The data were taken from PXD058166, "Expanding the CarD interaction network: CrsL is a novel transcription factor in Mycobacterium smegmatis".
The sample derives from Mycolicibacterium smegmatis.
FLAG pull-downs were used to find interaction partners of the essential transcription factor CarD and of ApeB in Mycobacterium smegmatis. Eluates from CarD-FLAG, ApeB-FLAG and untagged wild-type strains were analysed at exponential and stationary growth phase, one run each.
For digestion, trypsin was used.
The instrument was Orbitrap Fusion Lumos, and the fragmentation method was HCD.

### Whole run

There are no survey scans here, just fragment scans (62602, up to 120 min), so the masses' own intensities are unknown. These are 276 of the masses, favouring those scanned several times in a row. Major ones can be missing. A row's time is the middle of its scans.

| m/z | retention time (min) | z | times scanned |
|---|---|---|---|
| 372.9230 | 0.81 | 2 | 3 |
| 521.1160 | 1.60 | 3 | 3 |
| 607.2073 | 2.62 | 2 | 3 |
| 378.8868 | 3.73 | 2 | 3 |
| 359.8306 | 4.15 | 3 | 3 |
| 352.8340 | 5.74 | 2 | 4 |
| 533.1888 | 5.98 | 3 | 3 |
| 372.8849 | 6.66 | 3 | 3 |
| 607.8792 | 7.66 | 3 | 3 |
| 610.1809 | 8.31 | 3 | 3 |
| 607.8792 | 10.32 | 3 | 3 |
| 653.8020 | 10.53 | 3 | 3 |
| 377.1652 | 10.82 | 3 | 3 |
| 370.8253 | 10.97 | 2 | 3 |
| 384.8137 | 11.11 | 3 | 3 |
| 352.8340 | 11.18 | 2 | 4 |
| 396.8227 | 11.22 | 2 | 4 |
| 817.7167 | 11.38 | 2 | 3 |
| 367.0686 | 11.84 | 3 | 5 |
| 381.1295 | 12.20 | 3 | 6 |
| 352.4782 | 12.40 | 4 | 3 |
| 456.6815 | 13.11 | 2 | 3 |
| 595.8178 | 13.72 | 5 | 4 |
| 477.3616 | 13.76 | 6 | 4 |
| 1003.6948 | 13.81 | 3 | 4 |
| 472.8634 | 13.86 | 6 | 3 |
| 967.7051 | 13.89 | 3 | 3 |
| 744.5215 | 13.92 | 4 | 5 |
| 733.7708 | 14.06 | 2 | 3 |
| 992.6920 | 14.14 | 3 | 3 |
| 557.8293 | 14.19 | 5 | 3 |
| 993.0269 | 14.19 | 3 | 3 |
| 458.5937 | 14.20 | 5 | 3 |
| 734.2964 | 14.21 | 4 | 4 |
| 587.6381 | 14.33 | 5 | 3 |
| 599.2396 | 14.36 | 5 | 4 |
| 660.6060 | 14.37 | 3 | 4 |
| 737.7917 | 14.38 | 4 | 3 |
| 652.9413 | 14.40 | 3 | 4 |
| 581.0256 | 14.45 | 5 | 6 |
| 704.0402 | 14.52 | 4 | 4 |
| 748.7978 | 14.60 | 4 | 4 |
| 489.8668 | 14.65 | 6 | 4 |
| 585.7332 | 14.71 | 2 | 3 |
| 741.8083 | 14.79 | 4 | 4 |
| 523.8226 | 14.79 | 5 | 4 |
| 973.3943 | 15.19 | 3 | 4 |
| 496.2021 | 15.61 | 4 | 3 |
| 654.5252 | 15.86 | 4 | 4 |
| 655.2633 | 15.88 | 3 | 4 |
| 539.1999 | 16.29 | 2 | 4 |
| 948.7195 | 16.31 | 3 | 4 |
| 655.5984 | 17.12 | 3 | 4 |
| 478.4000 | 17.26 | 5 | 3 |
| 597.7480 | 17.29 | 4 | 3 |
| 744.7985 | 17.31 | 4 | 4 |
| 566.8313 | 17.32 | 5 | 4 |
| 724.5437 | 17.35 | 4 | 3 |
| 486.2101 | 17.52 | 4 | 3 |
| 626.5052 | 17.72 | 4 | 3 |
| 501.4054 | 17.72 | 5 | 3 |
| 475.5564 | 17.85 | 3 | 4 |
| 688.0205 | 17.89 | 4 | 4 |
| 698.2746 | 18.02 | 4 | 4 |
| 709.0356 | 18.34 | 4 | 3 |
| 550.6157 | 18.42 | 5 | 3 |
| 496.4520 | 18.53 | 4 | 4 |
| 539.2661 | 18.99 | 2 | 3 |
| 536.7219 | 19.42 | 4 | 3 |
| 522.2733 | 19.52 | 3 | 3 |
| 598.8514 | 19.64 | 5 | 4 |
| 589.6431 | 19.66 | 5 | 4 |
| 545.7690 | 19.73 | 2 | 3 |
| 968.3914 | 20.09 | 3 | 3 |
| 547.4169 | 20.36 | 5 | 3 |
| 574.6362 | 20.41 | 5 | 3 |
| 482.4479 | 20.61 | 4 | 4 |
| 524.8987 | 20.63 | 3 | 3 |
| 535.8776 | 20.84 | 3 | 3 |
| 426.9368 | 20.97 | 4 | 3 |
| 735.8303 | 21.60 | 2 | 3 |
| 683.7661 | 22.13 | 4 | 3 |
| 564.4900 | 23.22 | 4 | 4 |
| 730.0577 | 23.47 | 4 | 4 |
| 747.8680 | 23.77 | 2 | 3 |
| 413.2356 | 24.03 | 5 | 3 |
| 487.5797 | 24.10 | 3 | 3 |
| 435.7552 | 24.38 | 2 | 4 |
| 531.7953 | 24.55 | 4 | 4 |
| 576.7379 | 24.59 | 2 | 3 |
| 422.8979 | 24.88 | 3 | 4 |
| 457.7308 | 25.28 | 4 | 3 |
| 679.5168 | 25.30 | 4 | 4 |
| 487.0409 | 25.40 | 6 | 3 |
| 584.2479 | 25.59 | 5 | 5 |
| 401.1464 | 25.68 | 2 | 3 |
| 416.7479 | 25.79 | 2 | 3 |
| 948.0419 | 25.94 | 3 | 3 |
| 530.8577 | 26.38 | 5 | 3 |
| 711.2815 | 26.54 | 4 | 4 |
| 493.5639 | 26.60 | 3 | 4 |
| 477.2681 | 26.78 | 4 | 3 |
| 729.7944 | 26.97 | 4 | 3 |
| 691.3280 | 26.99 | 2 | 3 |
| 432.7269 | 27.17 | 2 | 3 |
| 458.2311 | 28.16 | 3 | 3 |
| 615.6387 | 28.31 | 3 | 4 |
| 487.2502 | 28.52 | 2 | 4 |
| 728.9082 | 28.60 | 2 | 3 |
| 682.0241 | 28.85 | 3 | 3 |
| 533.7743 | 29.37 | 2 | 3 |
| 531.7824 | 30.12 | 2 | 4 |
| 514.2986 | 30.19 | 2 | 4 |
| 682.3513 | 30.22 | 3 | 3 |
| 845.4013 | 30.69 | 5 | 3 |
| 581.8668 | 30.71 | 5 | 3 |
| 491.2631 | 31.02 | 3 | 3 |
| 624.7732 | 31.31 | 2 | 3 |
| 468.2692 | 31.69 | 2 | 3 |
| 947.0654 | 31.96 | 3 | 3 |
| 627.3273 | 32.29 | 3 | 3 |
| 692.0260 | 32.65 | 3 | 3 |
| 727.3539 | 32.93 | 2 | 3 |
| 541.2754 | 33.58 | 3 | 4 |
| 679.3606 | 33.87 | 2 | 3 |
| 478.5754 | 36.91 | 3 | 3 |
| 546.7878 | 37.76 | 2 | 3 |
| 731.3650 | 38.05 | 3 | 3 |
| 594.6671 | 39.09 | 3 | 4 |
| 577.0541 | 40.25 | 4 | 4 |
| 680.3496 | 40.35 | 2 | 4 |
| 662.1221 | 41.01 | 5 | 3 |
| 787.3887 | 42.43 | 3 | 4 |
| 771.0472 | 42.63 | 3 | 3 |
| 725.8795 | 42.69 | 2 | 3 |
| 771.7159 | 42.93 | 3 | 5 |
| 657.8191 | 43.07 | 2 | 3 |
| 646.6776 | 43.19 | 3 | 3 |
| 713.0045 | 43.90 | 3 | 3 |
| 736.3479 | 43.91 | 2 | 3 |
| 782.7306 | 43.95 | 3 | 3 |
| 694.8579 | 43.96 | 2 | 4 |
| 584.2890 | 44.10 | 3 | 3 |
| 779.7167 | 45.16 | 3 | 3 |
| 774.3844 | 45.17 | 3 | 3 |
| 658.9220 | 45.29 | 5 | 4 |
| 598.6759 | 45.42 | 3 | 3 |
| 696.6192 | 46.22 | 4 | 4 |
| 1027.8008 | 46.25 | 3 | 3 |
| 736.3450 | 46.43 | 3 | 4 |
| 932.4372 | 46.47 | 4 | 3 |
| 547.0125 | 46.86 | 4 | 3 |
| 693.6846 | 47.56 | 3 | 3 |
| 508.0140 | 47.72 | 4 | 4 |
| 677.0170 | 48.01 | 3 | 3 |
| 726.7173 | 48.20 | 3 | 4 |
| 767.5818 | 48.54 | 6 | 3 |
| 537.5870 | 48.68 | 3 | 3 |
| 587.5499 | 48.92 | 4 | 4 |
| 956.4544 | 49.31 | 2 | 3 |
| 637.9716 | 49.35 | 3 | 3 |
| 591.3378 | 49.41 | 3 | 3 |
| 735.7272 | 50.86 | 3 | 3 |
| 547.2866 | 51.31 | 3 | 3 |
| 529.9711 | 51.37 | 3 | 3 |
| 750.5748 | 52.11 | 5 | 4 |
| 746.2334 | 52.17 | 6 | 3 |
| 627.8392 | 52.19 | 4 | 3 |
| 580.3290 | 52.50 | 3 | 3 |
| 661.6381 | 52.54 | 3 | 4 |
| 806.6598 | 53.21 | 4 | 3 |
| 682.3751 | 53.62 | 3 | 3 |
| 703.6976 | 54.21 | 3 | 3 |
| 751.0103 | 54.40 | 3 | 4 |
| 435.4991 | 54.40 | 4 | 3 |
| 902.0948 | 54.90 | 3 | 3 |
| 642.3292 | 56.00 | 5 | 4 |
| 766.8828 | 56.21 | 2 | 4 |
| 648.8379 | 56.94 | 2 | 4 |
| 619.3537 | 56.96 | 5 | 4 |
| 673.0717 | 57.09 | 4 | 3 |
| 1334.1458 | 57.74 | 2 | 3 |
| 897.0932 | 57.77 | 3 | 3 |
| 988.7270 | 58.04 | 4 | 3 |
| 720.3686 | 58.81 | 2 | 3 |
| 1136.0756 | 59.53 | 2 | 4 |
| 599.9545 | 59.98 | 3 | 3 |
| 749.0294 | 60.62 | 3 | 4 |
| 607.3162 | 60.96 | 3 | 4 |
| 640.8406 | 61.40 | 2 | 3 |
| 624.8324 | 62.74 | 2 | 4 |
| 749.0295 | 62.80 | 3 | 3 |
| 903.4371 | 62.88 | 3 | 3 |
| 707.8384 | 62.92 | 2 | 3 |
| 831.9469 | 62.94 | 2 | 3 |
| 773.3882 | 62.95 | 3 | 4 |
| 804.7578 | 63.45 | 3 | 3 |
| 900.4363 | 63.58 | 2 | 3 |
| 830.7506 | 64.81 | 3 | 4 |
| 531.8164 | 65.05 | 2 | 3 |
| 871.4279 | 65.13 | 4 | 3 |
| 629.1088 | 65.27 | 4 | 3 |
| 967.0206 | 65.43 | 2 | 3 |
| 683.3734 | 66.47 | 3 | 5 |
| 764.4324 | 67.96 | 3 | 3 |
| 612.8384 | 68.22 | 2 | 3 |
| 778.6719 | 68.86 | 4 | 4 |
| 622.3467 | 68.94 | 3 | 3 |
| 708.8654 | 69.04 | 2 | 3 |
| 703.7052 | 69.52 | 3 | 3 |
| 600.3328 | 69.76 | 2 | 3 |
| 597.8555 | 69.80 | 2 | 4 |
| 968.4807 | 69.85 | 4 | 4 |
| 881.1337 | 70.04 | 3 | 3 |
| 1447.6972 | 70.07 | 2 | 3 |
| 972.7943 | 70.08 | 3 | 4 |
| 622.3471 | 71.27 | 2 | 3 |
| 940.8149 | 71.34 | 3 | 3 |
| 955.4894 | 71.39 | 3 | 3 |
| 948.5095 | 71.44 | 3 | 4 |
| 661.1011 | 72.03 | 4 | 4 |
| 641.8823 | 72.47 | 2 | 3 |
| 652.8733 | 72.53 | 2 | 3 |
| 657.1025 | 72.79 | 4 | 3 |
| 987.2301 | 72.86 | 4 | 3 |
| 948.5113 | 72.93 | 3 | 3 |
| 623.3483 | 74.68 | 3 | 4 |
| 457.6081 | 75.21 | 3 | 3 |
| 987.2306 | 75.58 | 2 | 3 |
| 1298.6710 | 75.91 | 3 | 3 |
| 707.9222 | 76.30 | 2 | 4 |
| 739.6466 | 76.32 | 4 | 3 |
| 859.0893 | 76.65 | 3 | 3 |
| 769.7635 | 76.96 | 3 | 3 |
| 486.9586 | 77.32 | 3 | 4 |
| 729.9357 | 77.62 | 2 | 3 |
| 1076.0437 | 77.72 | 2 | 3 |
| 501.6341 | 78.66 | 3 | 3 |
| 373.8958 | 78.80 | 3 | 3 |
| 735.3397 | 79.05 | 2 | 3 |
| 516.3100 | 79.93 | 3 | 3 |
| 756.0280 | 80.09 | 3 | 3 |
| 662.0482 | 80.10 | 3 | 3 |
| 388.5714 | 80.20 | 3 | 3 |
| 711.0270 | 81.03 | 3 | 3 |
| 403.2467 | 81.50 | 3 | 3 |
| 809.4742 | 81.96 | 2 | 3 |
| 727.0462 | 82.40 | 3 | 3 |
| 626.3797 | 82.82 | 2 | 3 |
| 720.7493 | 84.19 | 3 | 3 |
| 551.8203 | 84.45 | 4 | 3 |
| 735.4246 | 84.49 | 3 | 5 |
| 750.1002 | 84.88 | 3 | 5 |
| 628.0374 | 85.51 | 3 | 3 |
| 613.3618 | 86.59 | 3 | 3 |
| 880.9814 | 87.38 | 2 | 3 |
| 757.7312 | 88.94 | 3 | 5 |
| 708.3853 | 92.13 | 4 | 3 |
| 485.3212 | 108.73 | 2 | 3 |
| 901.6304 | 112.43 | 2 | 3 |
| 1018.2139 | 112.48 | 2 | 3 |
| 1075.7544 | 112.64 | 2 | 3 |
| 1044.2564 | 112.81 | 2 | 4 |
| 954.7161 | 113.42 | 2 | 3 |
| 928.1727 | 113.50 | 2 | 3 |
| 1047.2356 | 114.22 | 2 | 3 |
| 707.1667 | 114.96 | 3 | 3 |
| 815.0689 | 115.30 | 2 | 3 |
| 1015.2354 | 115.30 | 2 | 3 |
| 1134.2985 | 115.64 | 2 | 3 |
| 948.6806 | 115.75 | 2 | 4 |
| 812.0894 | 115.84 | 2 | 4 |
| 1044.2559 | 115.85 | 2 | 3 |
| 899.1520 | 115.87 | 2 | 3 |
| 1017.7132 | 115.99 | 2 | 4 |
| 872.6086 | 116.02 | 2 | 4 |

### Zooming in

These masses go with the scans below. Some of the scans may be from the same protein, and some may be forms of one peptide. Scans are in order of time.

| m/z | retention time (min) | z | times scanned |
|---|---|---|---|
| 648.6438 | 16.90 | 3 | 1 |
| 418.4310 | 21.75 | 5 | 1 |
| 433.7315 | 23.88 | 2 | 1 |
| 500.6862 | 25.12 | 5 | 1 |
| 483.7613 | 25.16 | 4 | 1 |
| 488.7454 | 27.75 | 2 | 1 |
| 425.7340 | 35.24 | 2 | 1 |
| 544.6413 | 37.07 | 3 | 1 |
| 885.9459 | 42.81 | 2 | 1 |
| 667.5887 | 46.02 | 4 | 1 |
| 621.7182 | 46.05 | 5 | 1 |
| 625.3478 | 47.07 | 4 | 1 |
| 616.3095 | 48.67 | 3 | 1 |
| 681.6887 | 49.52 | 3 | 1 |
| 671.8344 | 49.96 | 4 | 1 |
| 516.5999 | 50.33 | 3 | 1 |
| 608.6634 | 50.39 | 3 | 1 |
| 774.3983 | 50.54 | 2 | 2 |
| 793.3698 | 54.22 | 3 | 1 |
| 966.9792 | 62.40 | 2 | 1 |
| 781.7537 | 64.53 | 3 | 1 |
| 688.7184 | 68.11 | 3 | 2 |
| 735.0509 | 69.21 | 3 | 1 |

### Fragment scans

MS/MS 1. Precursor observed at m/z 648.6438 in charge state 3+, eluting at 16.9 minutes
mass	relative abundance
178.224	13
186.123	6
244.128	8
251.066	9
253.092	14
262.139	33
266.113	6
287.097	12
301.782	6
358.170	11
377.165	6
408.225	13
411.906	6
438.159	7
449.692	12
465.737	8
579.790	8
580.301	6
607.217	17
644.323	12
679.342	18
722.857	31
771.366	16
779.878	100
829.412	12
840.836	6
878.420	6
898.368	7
Top candidate: GDNVNSAQIDDREQQVR, fairly high, 90%
Source protein: ATP-dependent zinc metalloprotease FtsH (ftsH, I7GG40)
Matched peaks: 408.225 -> y6 2+, 465.737 -> y7 2+, 579.790 -> y9 2+, 679.342 -> y11 2+, 722.857 -> y12 2+, 779.878 -> y13 2+, 829.412 -> y14 2+, 287.097 -> b3, 771.366 -> y13-NH3 2+

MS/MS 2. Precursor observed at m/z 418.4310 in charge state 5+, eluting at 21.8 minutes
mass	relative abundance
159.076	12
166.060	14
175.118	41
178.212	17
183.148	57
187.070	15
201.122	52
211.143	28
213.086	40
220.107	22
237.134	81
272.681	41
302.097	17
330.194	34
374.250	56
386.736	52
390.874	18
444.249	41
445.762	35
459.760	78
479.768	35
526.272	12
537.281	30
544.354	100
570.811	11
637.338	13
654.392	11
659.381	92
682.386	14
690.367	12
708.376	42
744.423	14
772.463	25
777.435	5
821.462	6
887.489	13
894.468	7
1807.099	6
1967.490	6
Top candidate: VHSQGKPIAPDADLDGLAKR, high, 99%
Source protein: ATP-dependent zinc metalloprotease FtsH (ftsH, I7GG40)
Matched peaks: 175.118 -> y1, 374.250 -> y3, 544.354 -> y5, 272.681 -> y5 2+, 659.381 -> y6, 330.194 -> y6 2+, 772.463 -> y7, 386.736 -> y7 2+, 887.489 -> y8, 444.249 -> y8 2+, 479.768 -> y9 2+, 537.281 -> y10 2+, 390.874 -> y11 3+, 237.134 -> b2, 637.338 -> b6, 459.760 -> b9 2+, 159.076 -> DA-CO internal, 183.148 -> PI-CO internal, 187.070 -> DA internal, 211.143 -> PI internal, 213.086 -> PD internal, 302.097 -> DAD internal

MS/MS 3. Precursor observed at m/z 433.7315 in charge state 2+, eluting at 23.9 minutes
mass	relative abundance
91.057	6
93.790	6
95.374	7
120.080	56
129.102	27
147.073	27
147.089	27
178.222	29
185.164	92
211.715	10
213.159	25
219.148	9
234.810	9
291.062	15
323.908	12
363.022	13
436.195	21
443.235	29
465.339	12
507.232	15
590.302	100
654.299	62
Top candidate: LVFAM(+15.99)GGR, fairly high, 90%
Source protein: ATP-dependent zinc metalloprotease FtsH (ftsH, I7GG40)
Matched peaks: 436.195 -> y4, 507.232 -> y5, 654.299 -> y6, 213.159 -> b2, 443.235 -> y5-CH4SO, 590.302 -> y6-CH4SO, 185.164 -> a2, 120.080 -> Imm-F

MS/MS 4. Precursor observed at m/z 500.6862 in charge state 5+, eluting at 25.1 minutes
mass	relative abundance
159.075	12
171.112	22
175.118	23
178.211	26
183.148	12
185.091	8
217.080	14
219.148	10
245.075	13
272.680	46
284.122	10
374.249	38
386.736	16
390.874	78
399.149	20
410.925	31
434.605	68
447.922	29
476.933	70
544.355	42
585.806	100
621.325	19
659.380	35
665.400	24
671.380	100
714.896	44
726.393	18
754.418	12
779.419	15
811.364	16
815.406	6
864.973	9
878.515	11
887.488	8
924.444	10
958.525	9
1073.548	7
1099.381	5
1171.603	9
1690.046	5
Against scan 2, this peptide measures about 411.28 Da heavier. The peaks in common include scan 2's y1, y3, y5, y5 2+, y6, y7 2+, y8 and y11 3+. Shifted by that mass, divided by the ion's charge: scan 2's b9 2+ to 665.400 (b13 2+ here).
Top candidate: AVLKVHSQGKPIAPDADLDGLAKR, high, 99%
Source protein: ATP-dependent zinc metalloprotease FtsH (ftsH, I7GG40)
Matched peaks: 175.118 -> y1, 374.249 -> y3, 544.355 -> y5, 272.680 -> y5 2+, 659.380 -> y6, 386.736 -> y7 2+, 887.488 -> y8, 958.525 -> y9, 1073.548 -> y10, 585.806 -> y11 2+, 390.874 -> y11 3+, 621.325 -> y12 2+, 726.393 -> y14 2+, 171.112 -> b2, 665.400 -> b13 2+, 284.122 -> APD internal, 399.149 -> PDAD internal

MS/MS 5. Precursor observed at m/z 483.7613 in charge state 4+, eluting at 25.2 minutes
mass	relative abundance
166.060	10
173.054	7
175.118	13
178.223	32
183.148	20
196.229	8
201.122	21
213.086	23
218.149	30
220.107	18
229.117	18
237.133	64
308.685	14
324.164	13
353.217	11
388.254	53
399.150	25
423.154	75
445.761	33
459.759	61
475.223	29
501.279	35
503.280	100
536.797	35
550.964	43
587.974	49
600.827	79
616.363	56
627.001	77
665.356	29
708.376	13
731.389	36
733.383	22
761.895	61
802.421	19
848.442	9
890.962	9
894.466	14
Relative to scan 2, the neutral mass is about 156.10 Da lighter. Recurring here: scan 2's b2 and b9 2+. Shifted by that mass, divided by the ion's charge: scan 2's y3 to 218.149 (y2 here), y5 to 388.254 (y4 here), y6 to 503.280 (y5 here), y7 to 616.363 (y6 here), y7 2+ to 308.685 (y6 2+ here).
Top candidate: VHSQGKPIAPDADLDGLAK, high, 99%
Source protein: ATP-dependent zinc metalloprotease FtsH (ftsH, I7GG40)
Matched peaks: 218.149 -> y2, 388.254 -> y4, 503.280 -> y5, 616.363 -> y6, 308.685 -> y6 2+, 731.389 -> y7, 802.421 -> y8, 848.442 -> y17 2+, 237.133 -> b2, 324.164 -> b3, 459.759 -> b9 2+, 201.122 -> y2-NH3, 399.150 -> PDAD internal

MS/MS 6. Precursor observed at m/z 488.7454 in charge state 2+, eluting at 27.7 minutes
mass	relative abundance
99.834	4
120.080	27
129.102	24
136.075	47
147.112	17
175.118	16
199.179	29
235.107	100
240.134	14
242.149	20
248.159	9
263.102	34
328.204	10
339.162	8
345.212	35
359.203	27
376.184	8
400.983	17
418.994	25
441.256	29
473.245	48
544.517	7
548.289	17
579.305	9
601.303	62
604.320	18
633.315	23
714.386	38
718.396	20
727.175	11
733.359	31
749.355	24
Top candidate: DFLQNPSR, high, 99%
Source protein: ATP-dependent zinc metalloprotease FtsH (ftsH, I7GG40)
Matched peaks: 175.118 -> y1, 359.203 -> y3, 473.245 -> y4, 601.303 -> y5, 714.386 -> y6, 263.102 -> b2, 376.184 -> b3, 235.107 -> a2, 242.149 -> LQ internal, 120.080 -> Imm-F

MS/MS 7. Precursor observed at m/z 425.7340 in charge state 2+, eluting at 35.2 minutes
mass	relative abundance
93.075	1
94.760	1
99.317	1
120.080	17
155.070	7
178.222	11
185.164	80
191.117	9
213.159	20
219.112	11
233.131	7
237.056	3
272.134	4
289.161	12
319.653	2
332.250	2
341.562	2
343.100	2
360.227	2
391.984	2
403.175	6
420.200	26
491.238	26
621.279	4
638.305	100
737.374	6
Compared with scan 3, this peptide measures about 16.00 Da lighter. Recurring here: that scan's b2. Shifted by that mass: that scan's y4 to 420.200, y5 to 491.238, y6 to 638.305.
Top candidate: LVFAMGGR, high, 99%
Source protein: ATP-dependent zinc metalloprotease FtsH (ftsH, I7GG40)
Matched peaks: 289.161 -> y3, 420.200 -> y4, 491.238 -> y5, 638.305 -> y6, 319.653 -> y6 2+, 737.374 -> y7, 213.159 -> b2, 360.227 -> b3, 272.134 -> y3-NH3, 403.175 -> y4-NH3, 621.279 -> y6-NH3, 185.164 -> a2, 191.117 -> FA-CO internal, 219.112 -> FA internal, 120.080 -> Imm-F

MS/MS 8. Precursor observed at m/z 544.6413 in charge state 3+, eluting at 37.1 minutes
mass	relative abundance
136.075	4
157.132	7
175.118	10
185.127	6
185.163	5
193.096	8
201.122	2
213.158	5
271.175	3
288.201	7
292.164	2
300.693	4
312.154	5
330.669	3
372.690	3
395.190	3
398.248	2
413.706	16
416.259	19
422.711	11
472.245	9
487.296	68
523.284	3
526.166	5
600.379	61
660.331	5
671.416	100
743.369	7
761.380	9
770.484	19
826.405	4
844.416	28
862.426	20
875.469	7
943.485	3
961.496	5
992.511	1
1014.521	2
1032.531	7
Top candidate: GYKPVDTTVALAQIR, high, 99%
Source protein: ATP-dependent zinc metalloprotease FtsH (ftsH, I7GG40)
Matched peaks: 175.118 -> y1, 288.201 -> y2, 416.259 -> y3, 487.296 -> y4, 600.379 -> y5, 300.693 -> y5 2+, 671.416 -> y6, 770.484 -> y7, 660.331 -> b6, 330.669 -> b6 2+, 761.380 -> b7, 862.426 -> b8, 961.496 -> b9, 1032.531 -> b10, 271.175 -> y2-NH3, 398.248 -> y3-H2O, 743.369 -> b7-H2O, 844.416 -> b8-H2O, 422.711 -> b8-H2O 2+, 943.485 -> b9-H2O, 472.245 -> b9-H2O 2+, 1014.521 -> b10-H2O, 193.096 -> a2, 157.132 -> AL-CO internal, 185.127 -> AL internal, 201.122 -> TV internal, 292.164 -> YK internal, 312.154 -> PVD internal, 136.075 -> Imm-Y

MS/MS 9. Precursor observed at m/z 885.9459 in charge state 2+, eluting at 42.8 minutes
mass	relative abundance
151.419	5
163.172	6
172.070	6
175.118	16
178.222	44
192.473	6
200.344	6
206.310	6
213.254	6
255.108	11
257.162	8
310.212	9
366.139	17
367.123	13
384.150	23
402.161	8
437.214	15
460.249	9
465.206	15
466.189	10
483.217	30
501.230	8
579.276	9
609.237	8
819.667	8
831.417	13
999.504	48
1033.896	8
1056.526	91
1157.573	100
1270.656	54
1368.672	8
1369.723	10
Top candidate: ENGTVITGPALEEAVDR, high, 99%
Source protein: ATP-dependent zinc metalloprotease FtsH (ftsH, I7GG40)
Matched peaks: 175.118 -> y1, 460.249 -> y4, 831.417 -> y7, 999.504 -> y9, 1056.526 -> y10, 1157.573 -> y11, 1270.656 -> y12, 1369.723 -> y13, 402.161 -> b4, 501.230 -> b5, 384.150 -> b4-H2O, 483.217 -> b5-H2O, 172.070 -> NG internal

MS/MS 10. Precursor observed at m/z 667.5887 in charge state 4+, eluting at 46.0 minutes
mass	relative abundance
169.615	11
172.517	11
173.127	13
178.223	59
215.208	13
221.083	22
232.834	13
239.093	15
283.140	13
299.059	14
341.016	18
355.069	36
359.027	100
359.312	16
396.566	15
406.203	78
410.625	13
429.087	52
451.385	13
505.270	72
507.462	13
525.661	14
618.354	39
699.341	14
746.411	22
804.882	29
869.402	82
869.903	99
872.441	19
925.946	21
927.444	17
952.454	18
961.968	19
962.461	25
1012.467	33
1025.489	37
Top candidate: EGNSLRVDHELTQEEIAQLVGSSR, fairly high, 90%
Source protein: CRP-like cAMP-activated global transcriptional regulator (MSMEG_0539, A0QPW2)
Matched peaks: 406.203 -> y4, 505.270 -> y5, 618.354 -> y6, 746.411 -> y7, 804.882 -> b14 2+, 869.402 -> b15 2+, 925.946 -> b16 2+, 1025.489 -> b18 2+, 952.454 -> b17-H2O 2+, 869.903 -> b15 2+ M+1

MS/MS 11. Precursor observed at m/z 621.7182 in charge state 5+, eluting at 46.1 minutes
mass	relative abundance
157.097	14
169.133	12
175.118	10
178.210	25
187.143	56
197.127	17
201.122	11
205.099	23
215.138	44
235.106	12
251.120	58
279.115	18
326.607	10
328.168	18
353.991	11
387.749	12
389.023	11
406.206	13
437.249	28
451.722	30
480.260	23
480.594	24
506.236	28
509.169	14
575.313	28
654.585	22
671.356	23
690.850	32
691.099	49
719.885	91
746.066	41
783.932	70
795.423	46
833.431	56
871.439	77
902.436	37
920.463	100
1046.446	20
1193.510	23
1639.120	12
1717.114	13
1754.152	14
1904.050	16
Top candidate: LTMFDDFGGRVPSDKPPIKTPGELAMER, fairly high, 90%
Source protein: ATP-dependent zinc metalloprotease FtsH (ftsH, I7GG40)
Matched peaks: 175.118 -> y1, 506.236 -> y4, 902.436 -> y8, 451.722 -> y8 2+, 671.356 -> y12 2+, 719.885 -> y13 2+, 480.260 -> y13 3+, 783.932 -> y14 2+, 871.439 -> y24 3+, 920.463 -> y25 3+, 215.138 -> b2, 197.127 -> b2-H2O, 328.168 -> b3-H2O, 187.143 -> a2, 251.120 -> MF-CO internal, 279.115 -> MF internal, 509.169 -> MFDD internal, 480.594 -> y13 3+ M+1

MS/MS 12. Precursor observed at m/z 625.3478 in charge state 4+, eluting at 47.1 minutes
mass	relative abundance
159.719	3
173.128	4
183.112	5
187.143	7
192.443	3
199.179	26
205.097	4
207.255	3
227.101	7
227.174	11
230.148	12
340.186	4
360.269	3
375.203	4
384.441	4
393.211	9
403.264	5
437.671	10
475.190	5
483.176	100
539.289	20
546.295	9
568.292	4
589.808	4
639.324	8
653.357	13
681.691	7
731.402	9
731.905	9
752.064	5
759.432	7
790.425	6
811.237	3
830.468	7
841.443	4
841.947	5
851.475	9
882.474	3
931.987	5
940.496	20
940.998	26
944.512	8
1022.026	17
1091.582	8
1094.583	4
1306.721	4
Top candidate: IITKYPTGYGVTLFNALQDKGAK, high, 99%
Source protein: ATP-dependent zinc metalloprotease FtsH (ftsH, I7GG40)
Matched peaks: 403.264 -> y4, 759.432 -> y7, 830.468 -> y8, 944.512 -> y9, 1091.582 -> y10, 546.295 -> y10 2+, 653.357 -> y12 2+, 731.402 -> y14 2+, 841.443 -> y16 2+, 940.496 -> y18 2+, 1022.026 -> y19 2+, 681.691 -> y19 3+, 227.174 -> b2, 1094.583 -> b10, 931.987 -> y18-NH3 2+, 199.179 -> a2, 375.203 -> LFN internal, 393.211 -> TKY internal, 731.905 -> y14 2+ M+1, 841.947 -> y16 2+ M+1, 940.998 -> y18 2+ M+1

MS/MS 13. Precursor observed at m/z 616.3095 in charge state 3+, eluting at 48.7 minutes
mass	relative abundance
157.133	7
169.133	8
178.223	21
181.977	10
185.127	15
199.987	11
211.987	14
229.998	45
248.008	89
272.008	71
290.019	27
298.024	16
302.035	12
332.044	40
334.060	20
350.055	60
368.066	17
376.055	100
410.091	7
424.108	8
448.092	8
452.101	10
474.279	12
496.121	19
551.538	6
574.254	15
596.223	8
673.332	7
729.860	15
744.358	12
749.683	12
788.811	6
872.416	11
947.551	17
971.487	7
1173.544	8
Top candidate: TSTVTALSDVQAVMMHR, fairly high, 90%
Source protein: CRP-like cAMP-activated global transcriptional regulator (MSMEG_0539, A0QPW2)
Matched peaks: 574.254 -> y4, 673.332 -> y5, 744.358 -> y6, 872.416 -> y7, 971.487 -> y8, 1173.544 -> y10, 729.860 -> y13 2+

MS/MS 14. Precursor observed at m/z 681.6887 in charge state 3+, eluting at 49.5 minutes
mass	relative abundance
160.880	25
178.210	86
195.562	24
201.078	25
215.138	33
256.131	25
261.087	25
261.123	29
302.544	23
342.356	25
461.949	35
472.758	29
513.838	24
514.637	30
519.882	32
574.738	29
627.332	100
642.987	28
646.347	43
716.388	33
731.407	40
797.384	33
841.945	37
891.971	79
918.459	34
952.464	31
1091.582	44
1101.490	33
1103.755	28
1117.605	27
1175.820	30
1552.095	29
Top candidate: YPTGYGVTLFNALQDKGAK, fairly high, 90%
Source protein: ATP-dependent zinc metalloprotease FtsH (ftsH, I7GG40)
Matched peaks: 646.347 -> y6, 472.758 -> y9 2+, 1091.582 -> y10, 731.407 -> y14 2+, 891.971 -> y17 2+, 627.332 -> y18 3+, 261.123 -> b2, 952.464 -> b9

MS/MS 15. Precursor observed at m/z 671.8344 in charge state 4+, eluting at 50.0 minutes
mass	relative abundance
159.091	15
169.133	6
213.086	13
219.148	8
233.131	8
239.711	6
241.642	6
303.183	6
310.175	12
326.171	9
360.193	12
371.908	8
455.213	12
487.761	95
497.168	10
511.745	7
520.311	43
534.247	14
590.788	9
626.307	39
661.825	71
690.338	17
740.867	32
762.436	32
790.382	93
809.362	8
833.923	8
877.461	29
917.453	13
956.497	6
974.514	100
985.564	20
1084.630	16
Top candidate: ITAYHEGGHTLAAWAMPDIEPIYK, fairly high, 90%
Source protein: ATP-dependent zinc metalloprotease FtsH (ftsH, I7GG40)
Matched peaks: 310.175 -> y2, 520.311 -> y4, 762.436 -> y6, 877.461 -> y7, 974.514 -> y8, 487.761 -> y8 2+, 534.247 -> b10 2+, 590.788 -> b11 2+, 626.307 -> b12 2+, 661.825 -> b13 2+, 790.382 -> b15 2+, 956.497 -> y8-H2O, 213.086 -> PD internal, 326.171 -> PDI internal, 455.213 -> PDIE internal, 159.091 -> Imm-W

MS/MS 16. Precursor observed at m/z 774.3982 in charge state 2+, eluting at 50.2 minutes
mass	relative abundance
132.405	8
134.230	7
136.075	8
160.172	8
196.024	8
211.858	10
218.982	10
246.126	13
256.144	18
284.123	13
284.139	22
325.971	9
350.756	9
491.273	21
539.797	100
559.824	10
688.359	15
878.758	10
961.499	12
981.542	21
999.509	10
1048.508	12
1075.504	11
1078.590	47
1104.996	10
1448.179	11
Top candidate: GEPWPPPVPEPAFK, fairly high, 90%
Source protein: ATP-dependent zinc metalloprotease FtsH (ftsH, I7GG40)
Matched peaks: 688.359 -> y6, 981.542 -> y9, 491.273 -> y9 2+, 1078.590 -> y10, 539.797 -> y10 2+, 284.123 -> b3, 256.144 -> PW-CO internal, 284.139 -> PW internal

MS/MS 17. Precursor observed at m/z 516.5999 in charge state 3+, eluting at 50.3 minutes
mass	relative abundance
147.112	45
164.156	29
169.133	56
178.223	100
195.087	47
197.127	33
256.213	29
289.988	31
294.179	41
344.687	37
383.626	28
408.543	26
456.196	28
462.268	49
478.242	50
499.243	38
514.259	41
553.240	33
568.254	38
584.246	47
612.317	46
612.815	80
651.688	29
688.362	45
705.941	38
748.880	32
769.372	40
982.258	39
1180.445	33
Top candidate: GEPWPPPVPEPAFK, fairly high, 90%
Source protein: ATP-dependent zinc metalloprotease FtsH (ftsH, I7GG40)
Matched peaks: 147.112 -> y1, 294.179 -> y2, 462.268 -> y4, 688.362 -> y6, 344.687 -> y6 2+

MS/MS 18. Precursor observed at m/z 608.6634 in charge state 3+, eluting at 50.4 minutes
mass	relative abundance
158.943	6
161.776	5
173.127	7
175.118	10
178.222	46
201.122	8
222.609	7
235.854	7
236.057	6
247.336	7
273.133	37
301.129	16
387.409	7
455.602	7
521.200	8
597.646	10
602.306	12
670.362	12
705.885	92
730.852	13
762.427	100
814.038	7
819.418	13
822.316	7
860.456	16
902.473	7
Top candidate: NWIADRPEIAEQLLR, fairly high, 90%
Source protein: CRP-like cAMP-activated global transcriptional regulator (MSMEG_0539, A0QPW2)
Matched peaks: 175.118 -> y1, 670.362 -> y11 2+, 705.885 -> y12 2+, 762.427 -> y13 2+, 301.129 -> b2, 273.133 -> a2

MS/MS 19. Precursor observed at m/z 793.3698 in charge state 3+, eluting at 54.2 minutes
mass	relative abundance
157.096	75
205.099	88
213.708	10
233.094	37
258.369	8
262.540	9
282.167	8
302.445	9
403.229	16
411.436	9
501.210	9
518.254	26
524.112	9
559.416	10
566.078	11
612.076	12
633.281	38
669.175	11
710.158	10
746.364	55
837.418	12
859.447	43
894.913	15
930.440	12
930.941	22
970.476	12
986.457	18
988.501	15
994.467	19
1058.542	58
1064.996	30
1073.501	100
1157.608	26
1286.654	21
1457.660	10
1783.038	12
Top candidate: TMGTQADYSHEVAQIIDDEVR, high, 99%
Source protein: ATP-dependent zinc metalloprotease FtsH (ftsH, I7GG40)
Matched peaks: 403.229 -> y3, 518.254 -> y4, 633.281 -> y5, 746.364 -> y6, 859.447 -> y7, 1058.542 -> y9, 1157.608 -> y10, 1286.654 -> y11, 894.913 -> y15 2+, 930.440 -> y16 2+, 994.467 -> y17 2+, 1073.501 -> y19 2+, 233.094 -> b2, 970.476 -> y8-NH3, 1064.996 -> y19-NH3 2+, 501.210 -> b5-H2O, 205.099 -> a2, 930.941 -> y16 2+ M+1

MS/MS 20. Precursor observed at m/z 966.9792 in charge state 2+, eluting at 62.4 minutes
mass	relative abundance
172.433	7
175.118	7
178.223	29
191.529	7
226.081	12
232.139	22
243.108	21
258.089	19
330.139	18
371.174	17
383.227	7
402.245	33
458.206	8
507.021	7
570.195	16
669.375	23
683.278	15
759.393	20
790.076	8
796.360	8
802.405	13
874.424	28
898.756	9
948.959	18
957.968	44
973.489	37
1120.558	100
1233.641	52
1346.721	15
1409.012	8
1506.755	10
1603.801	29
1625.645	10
Top candidate: QNSPC(+57.02)IIFVDEIDAVGR, high, 99%
Source protein: ATP-dependent zinc metalloprotease FtsH (ftsH, I7GG40)
Matched peaks: 175.118 -> y1, 232.139 -> y2, 402.245 -> y4, 759.393 -> y7, 874.424 -> y8, 973.489 -> y9, 1120.558 -> y10, 1233.641 -> y11, 1346.721 -> y12, 1506.755 -> y13, 1603.801 -> y14, 802.405 -> y14 2+, 243.108 -> b2, 330.139 -> b3, 226.081 -> b2-NH3, 570.195 -> b5-NH3, 683.278 -> b6-NH3, 796.360 -> b7-NH3, 957.968 -> p-H2O 2+, 258.089 -> PC(+57.02) internal, 371.174 -> PC(+57.02)I internal, 458.206 -> SPC(+57.02)I internal

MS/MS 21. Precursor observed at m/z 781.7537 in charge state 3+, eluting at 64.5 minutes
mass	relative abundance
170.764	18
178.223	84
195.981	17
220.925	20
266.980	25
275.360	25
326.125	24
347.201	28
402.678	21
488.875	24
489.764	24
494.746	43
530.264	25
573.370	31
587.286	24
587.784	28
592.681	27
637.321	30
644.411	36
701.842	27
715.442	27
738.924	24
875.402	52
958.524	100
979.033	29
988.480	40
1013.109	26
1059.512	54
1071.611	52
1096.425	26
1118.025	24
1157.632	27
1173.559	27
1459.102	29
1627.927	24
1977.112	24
Top candidate: RTVGMSGADLANVINEAALLTAR, fairly high, 90%
Source protein: ATP-dependent zinc metalloprotease FtsH (ftsH, I7GG40)
Matched peaks: 347.201 -> y3, 573.370 -> y5, 644.411 -> y6, 715.442 -> y7, 958.524 -> y9, 1071.611 -> y10, 875.402 -> b9, 988.480 -> b10, 494.746 -> b10 2+, 1059.512 -> b11, 530.264 -> b11 2+, 1173.559 -> b12, 587.286 -> b12 2+, 587.784 -> b12 2+ M+1

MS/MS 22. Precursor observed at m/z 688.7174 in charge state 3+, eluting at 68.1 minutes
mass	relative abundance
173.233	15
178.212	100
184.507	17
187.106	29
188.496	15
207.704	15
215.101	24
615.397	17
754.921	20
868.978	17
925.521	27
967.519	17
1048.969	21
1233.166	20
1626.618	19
Top candidate: DVLDILAGELLEKETLHR, low, 60%
Source protein: ATP-dependent zinc metalloprotease FtsH (ftsH, I7GG40), if the peptide is right
Matched peaks: 754.921 -> y13 2+, 868.978 -> y15 2+, 925.521 -> y16 2+, 215.101 -> b2, 187.106 -> a2

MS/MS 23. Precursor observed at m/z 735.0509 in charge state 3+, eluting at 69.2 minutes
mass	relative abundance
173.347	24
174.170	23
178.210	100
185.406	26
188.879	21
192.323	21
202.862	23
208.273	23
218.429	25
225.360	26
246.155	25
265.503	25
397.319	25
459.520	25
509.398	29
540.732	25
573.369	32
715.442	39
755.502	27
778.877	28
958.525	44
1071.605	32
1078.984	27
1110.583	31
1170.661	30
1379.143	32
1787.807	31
Compared with scan 21, this peptide measures about 140.11 Da lighter. Shared peaks include that scan's y5, y7, y9 and y10.
Top candidate: TVGM(+15.99)SGADLANVINEAALLTAR, fairly high, 90%
Source protein: ATP-dependent zinc metalloprotease FtsH (ftsH, I7GG40)
Matched peaks: 246.155 -> y2, 573.369 -> y5, 715.442 -> y7, 958.525 -> y9, 1071.605 -> y10

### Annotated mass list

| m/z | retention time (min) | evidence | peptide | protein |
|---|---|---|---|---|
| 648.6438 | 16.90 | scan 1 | GDNVNSAQIDDREQQVR | ftsH |
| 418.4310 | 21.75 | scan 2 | VHSQGKPIAPDADLDGLAKR | ftsH |
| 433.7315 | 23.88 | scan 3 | LVFAM(+15.99)GGR | ftsH |
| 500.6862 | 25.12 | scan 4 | AVLKVHSQGKPIAPDADLDGLAKR | ftsH |
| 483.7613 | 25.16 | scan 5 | VHSQGKPIAPDADLDGLAK | ftsH |
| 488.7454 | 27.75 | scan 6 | DFLQNPSR | ftsH |
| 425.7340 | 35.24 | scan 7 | LVFAMGGR | ftsH |
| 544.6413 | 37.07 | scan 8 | GYKPVDTTVALAQIR | ftsH |
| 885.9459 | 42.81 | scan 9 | ENGTVITGPALEEAVDR | ftsH |
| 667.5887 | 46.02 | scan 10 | EGNSLRVDHELTQEEIAQLVGSSR | CRP-like cAMP-activated global transcriptional regulator (A0QPW2) |
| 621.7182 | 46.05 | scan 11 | LTMFDDFGGRVPSDKPPIKTPGELAMER | ftsH |
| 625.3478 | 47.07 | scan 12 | IITKYPTGYGVTLFNALQDKGAK | ftsH |
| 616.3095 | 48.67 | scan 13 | TSTVTALSDVQAVMMHR | CRP-like cAMP-activated global transcriptional regulator (A0QPW2) |
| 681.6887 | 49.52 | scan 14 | YPTGYGVTLFNALQDKGAK | ftsH |
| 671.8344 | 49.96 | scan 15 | ITAYHEGGHTLAAWAMPDIEPIYK | ftsH |
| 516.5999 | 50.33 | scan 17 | GEPWPPPVPEPAFK | ftsH |
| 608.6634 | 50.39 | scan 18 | NWIADRPEIAEQLLR | CRP-like cAMP-activated global transcriptional regulator (A0QPW2) |
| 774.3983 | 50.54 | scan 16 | GEPWPPPVPEPAFK | ftsH |
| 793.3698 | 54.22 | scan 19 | TMGTQADYSHEVAQIIDDEVR | ftsH |
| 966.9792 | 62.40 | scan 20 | QNSPC(+57.02)IIFVDEIDAVGR | ftsH |
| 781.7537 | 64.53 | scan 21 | RTVGMSGADLANVINEAALLTAR | ftsH |
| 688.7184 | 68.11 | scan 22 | DVLDILAGELLEKETLHR (uncertain) | ftsH, if the peptide is right |
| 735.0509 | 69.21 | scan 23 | TVGM(+15.99)SGADLANVINEAALLTAR | ftsH |

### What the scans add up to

- Scans 1, 2, 3, 4, 5, 6, 7, 8, 9, 11, 12, 14, 15, 16, 17, 19, 20, 21 and 23: 17 peptides of ATP-dependent zinc metalloprotease FtsH (ftsH, I7GG40). These scans cover residues 32-63, 79-101, 180-187, 253-269, 340-402, 421-444, 477-484, 539-559 and 611-652 of its 770 residues. Scan 22 may belong here too.
- Scans 10, 13 and 18: 3 peptides of CRP-like cAMP-activated global transcriptional regulator (MSMEG_0539, A0QPW2). These scans cover residues 90-106, 111-125 and 165-188 of its 224 residues.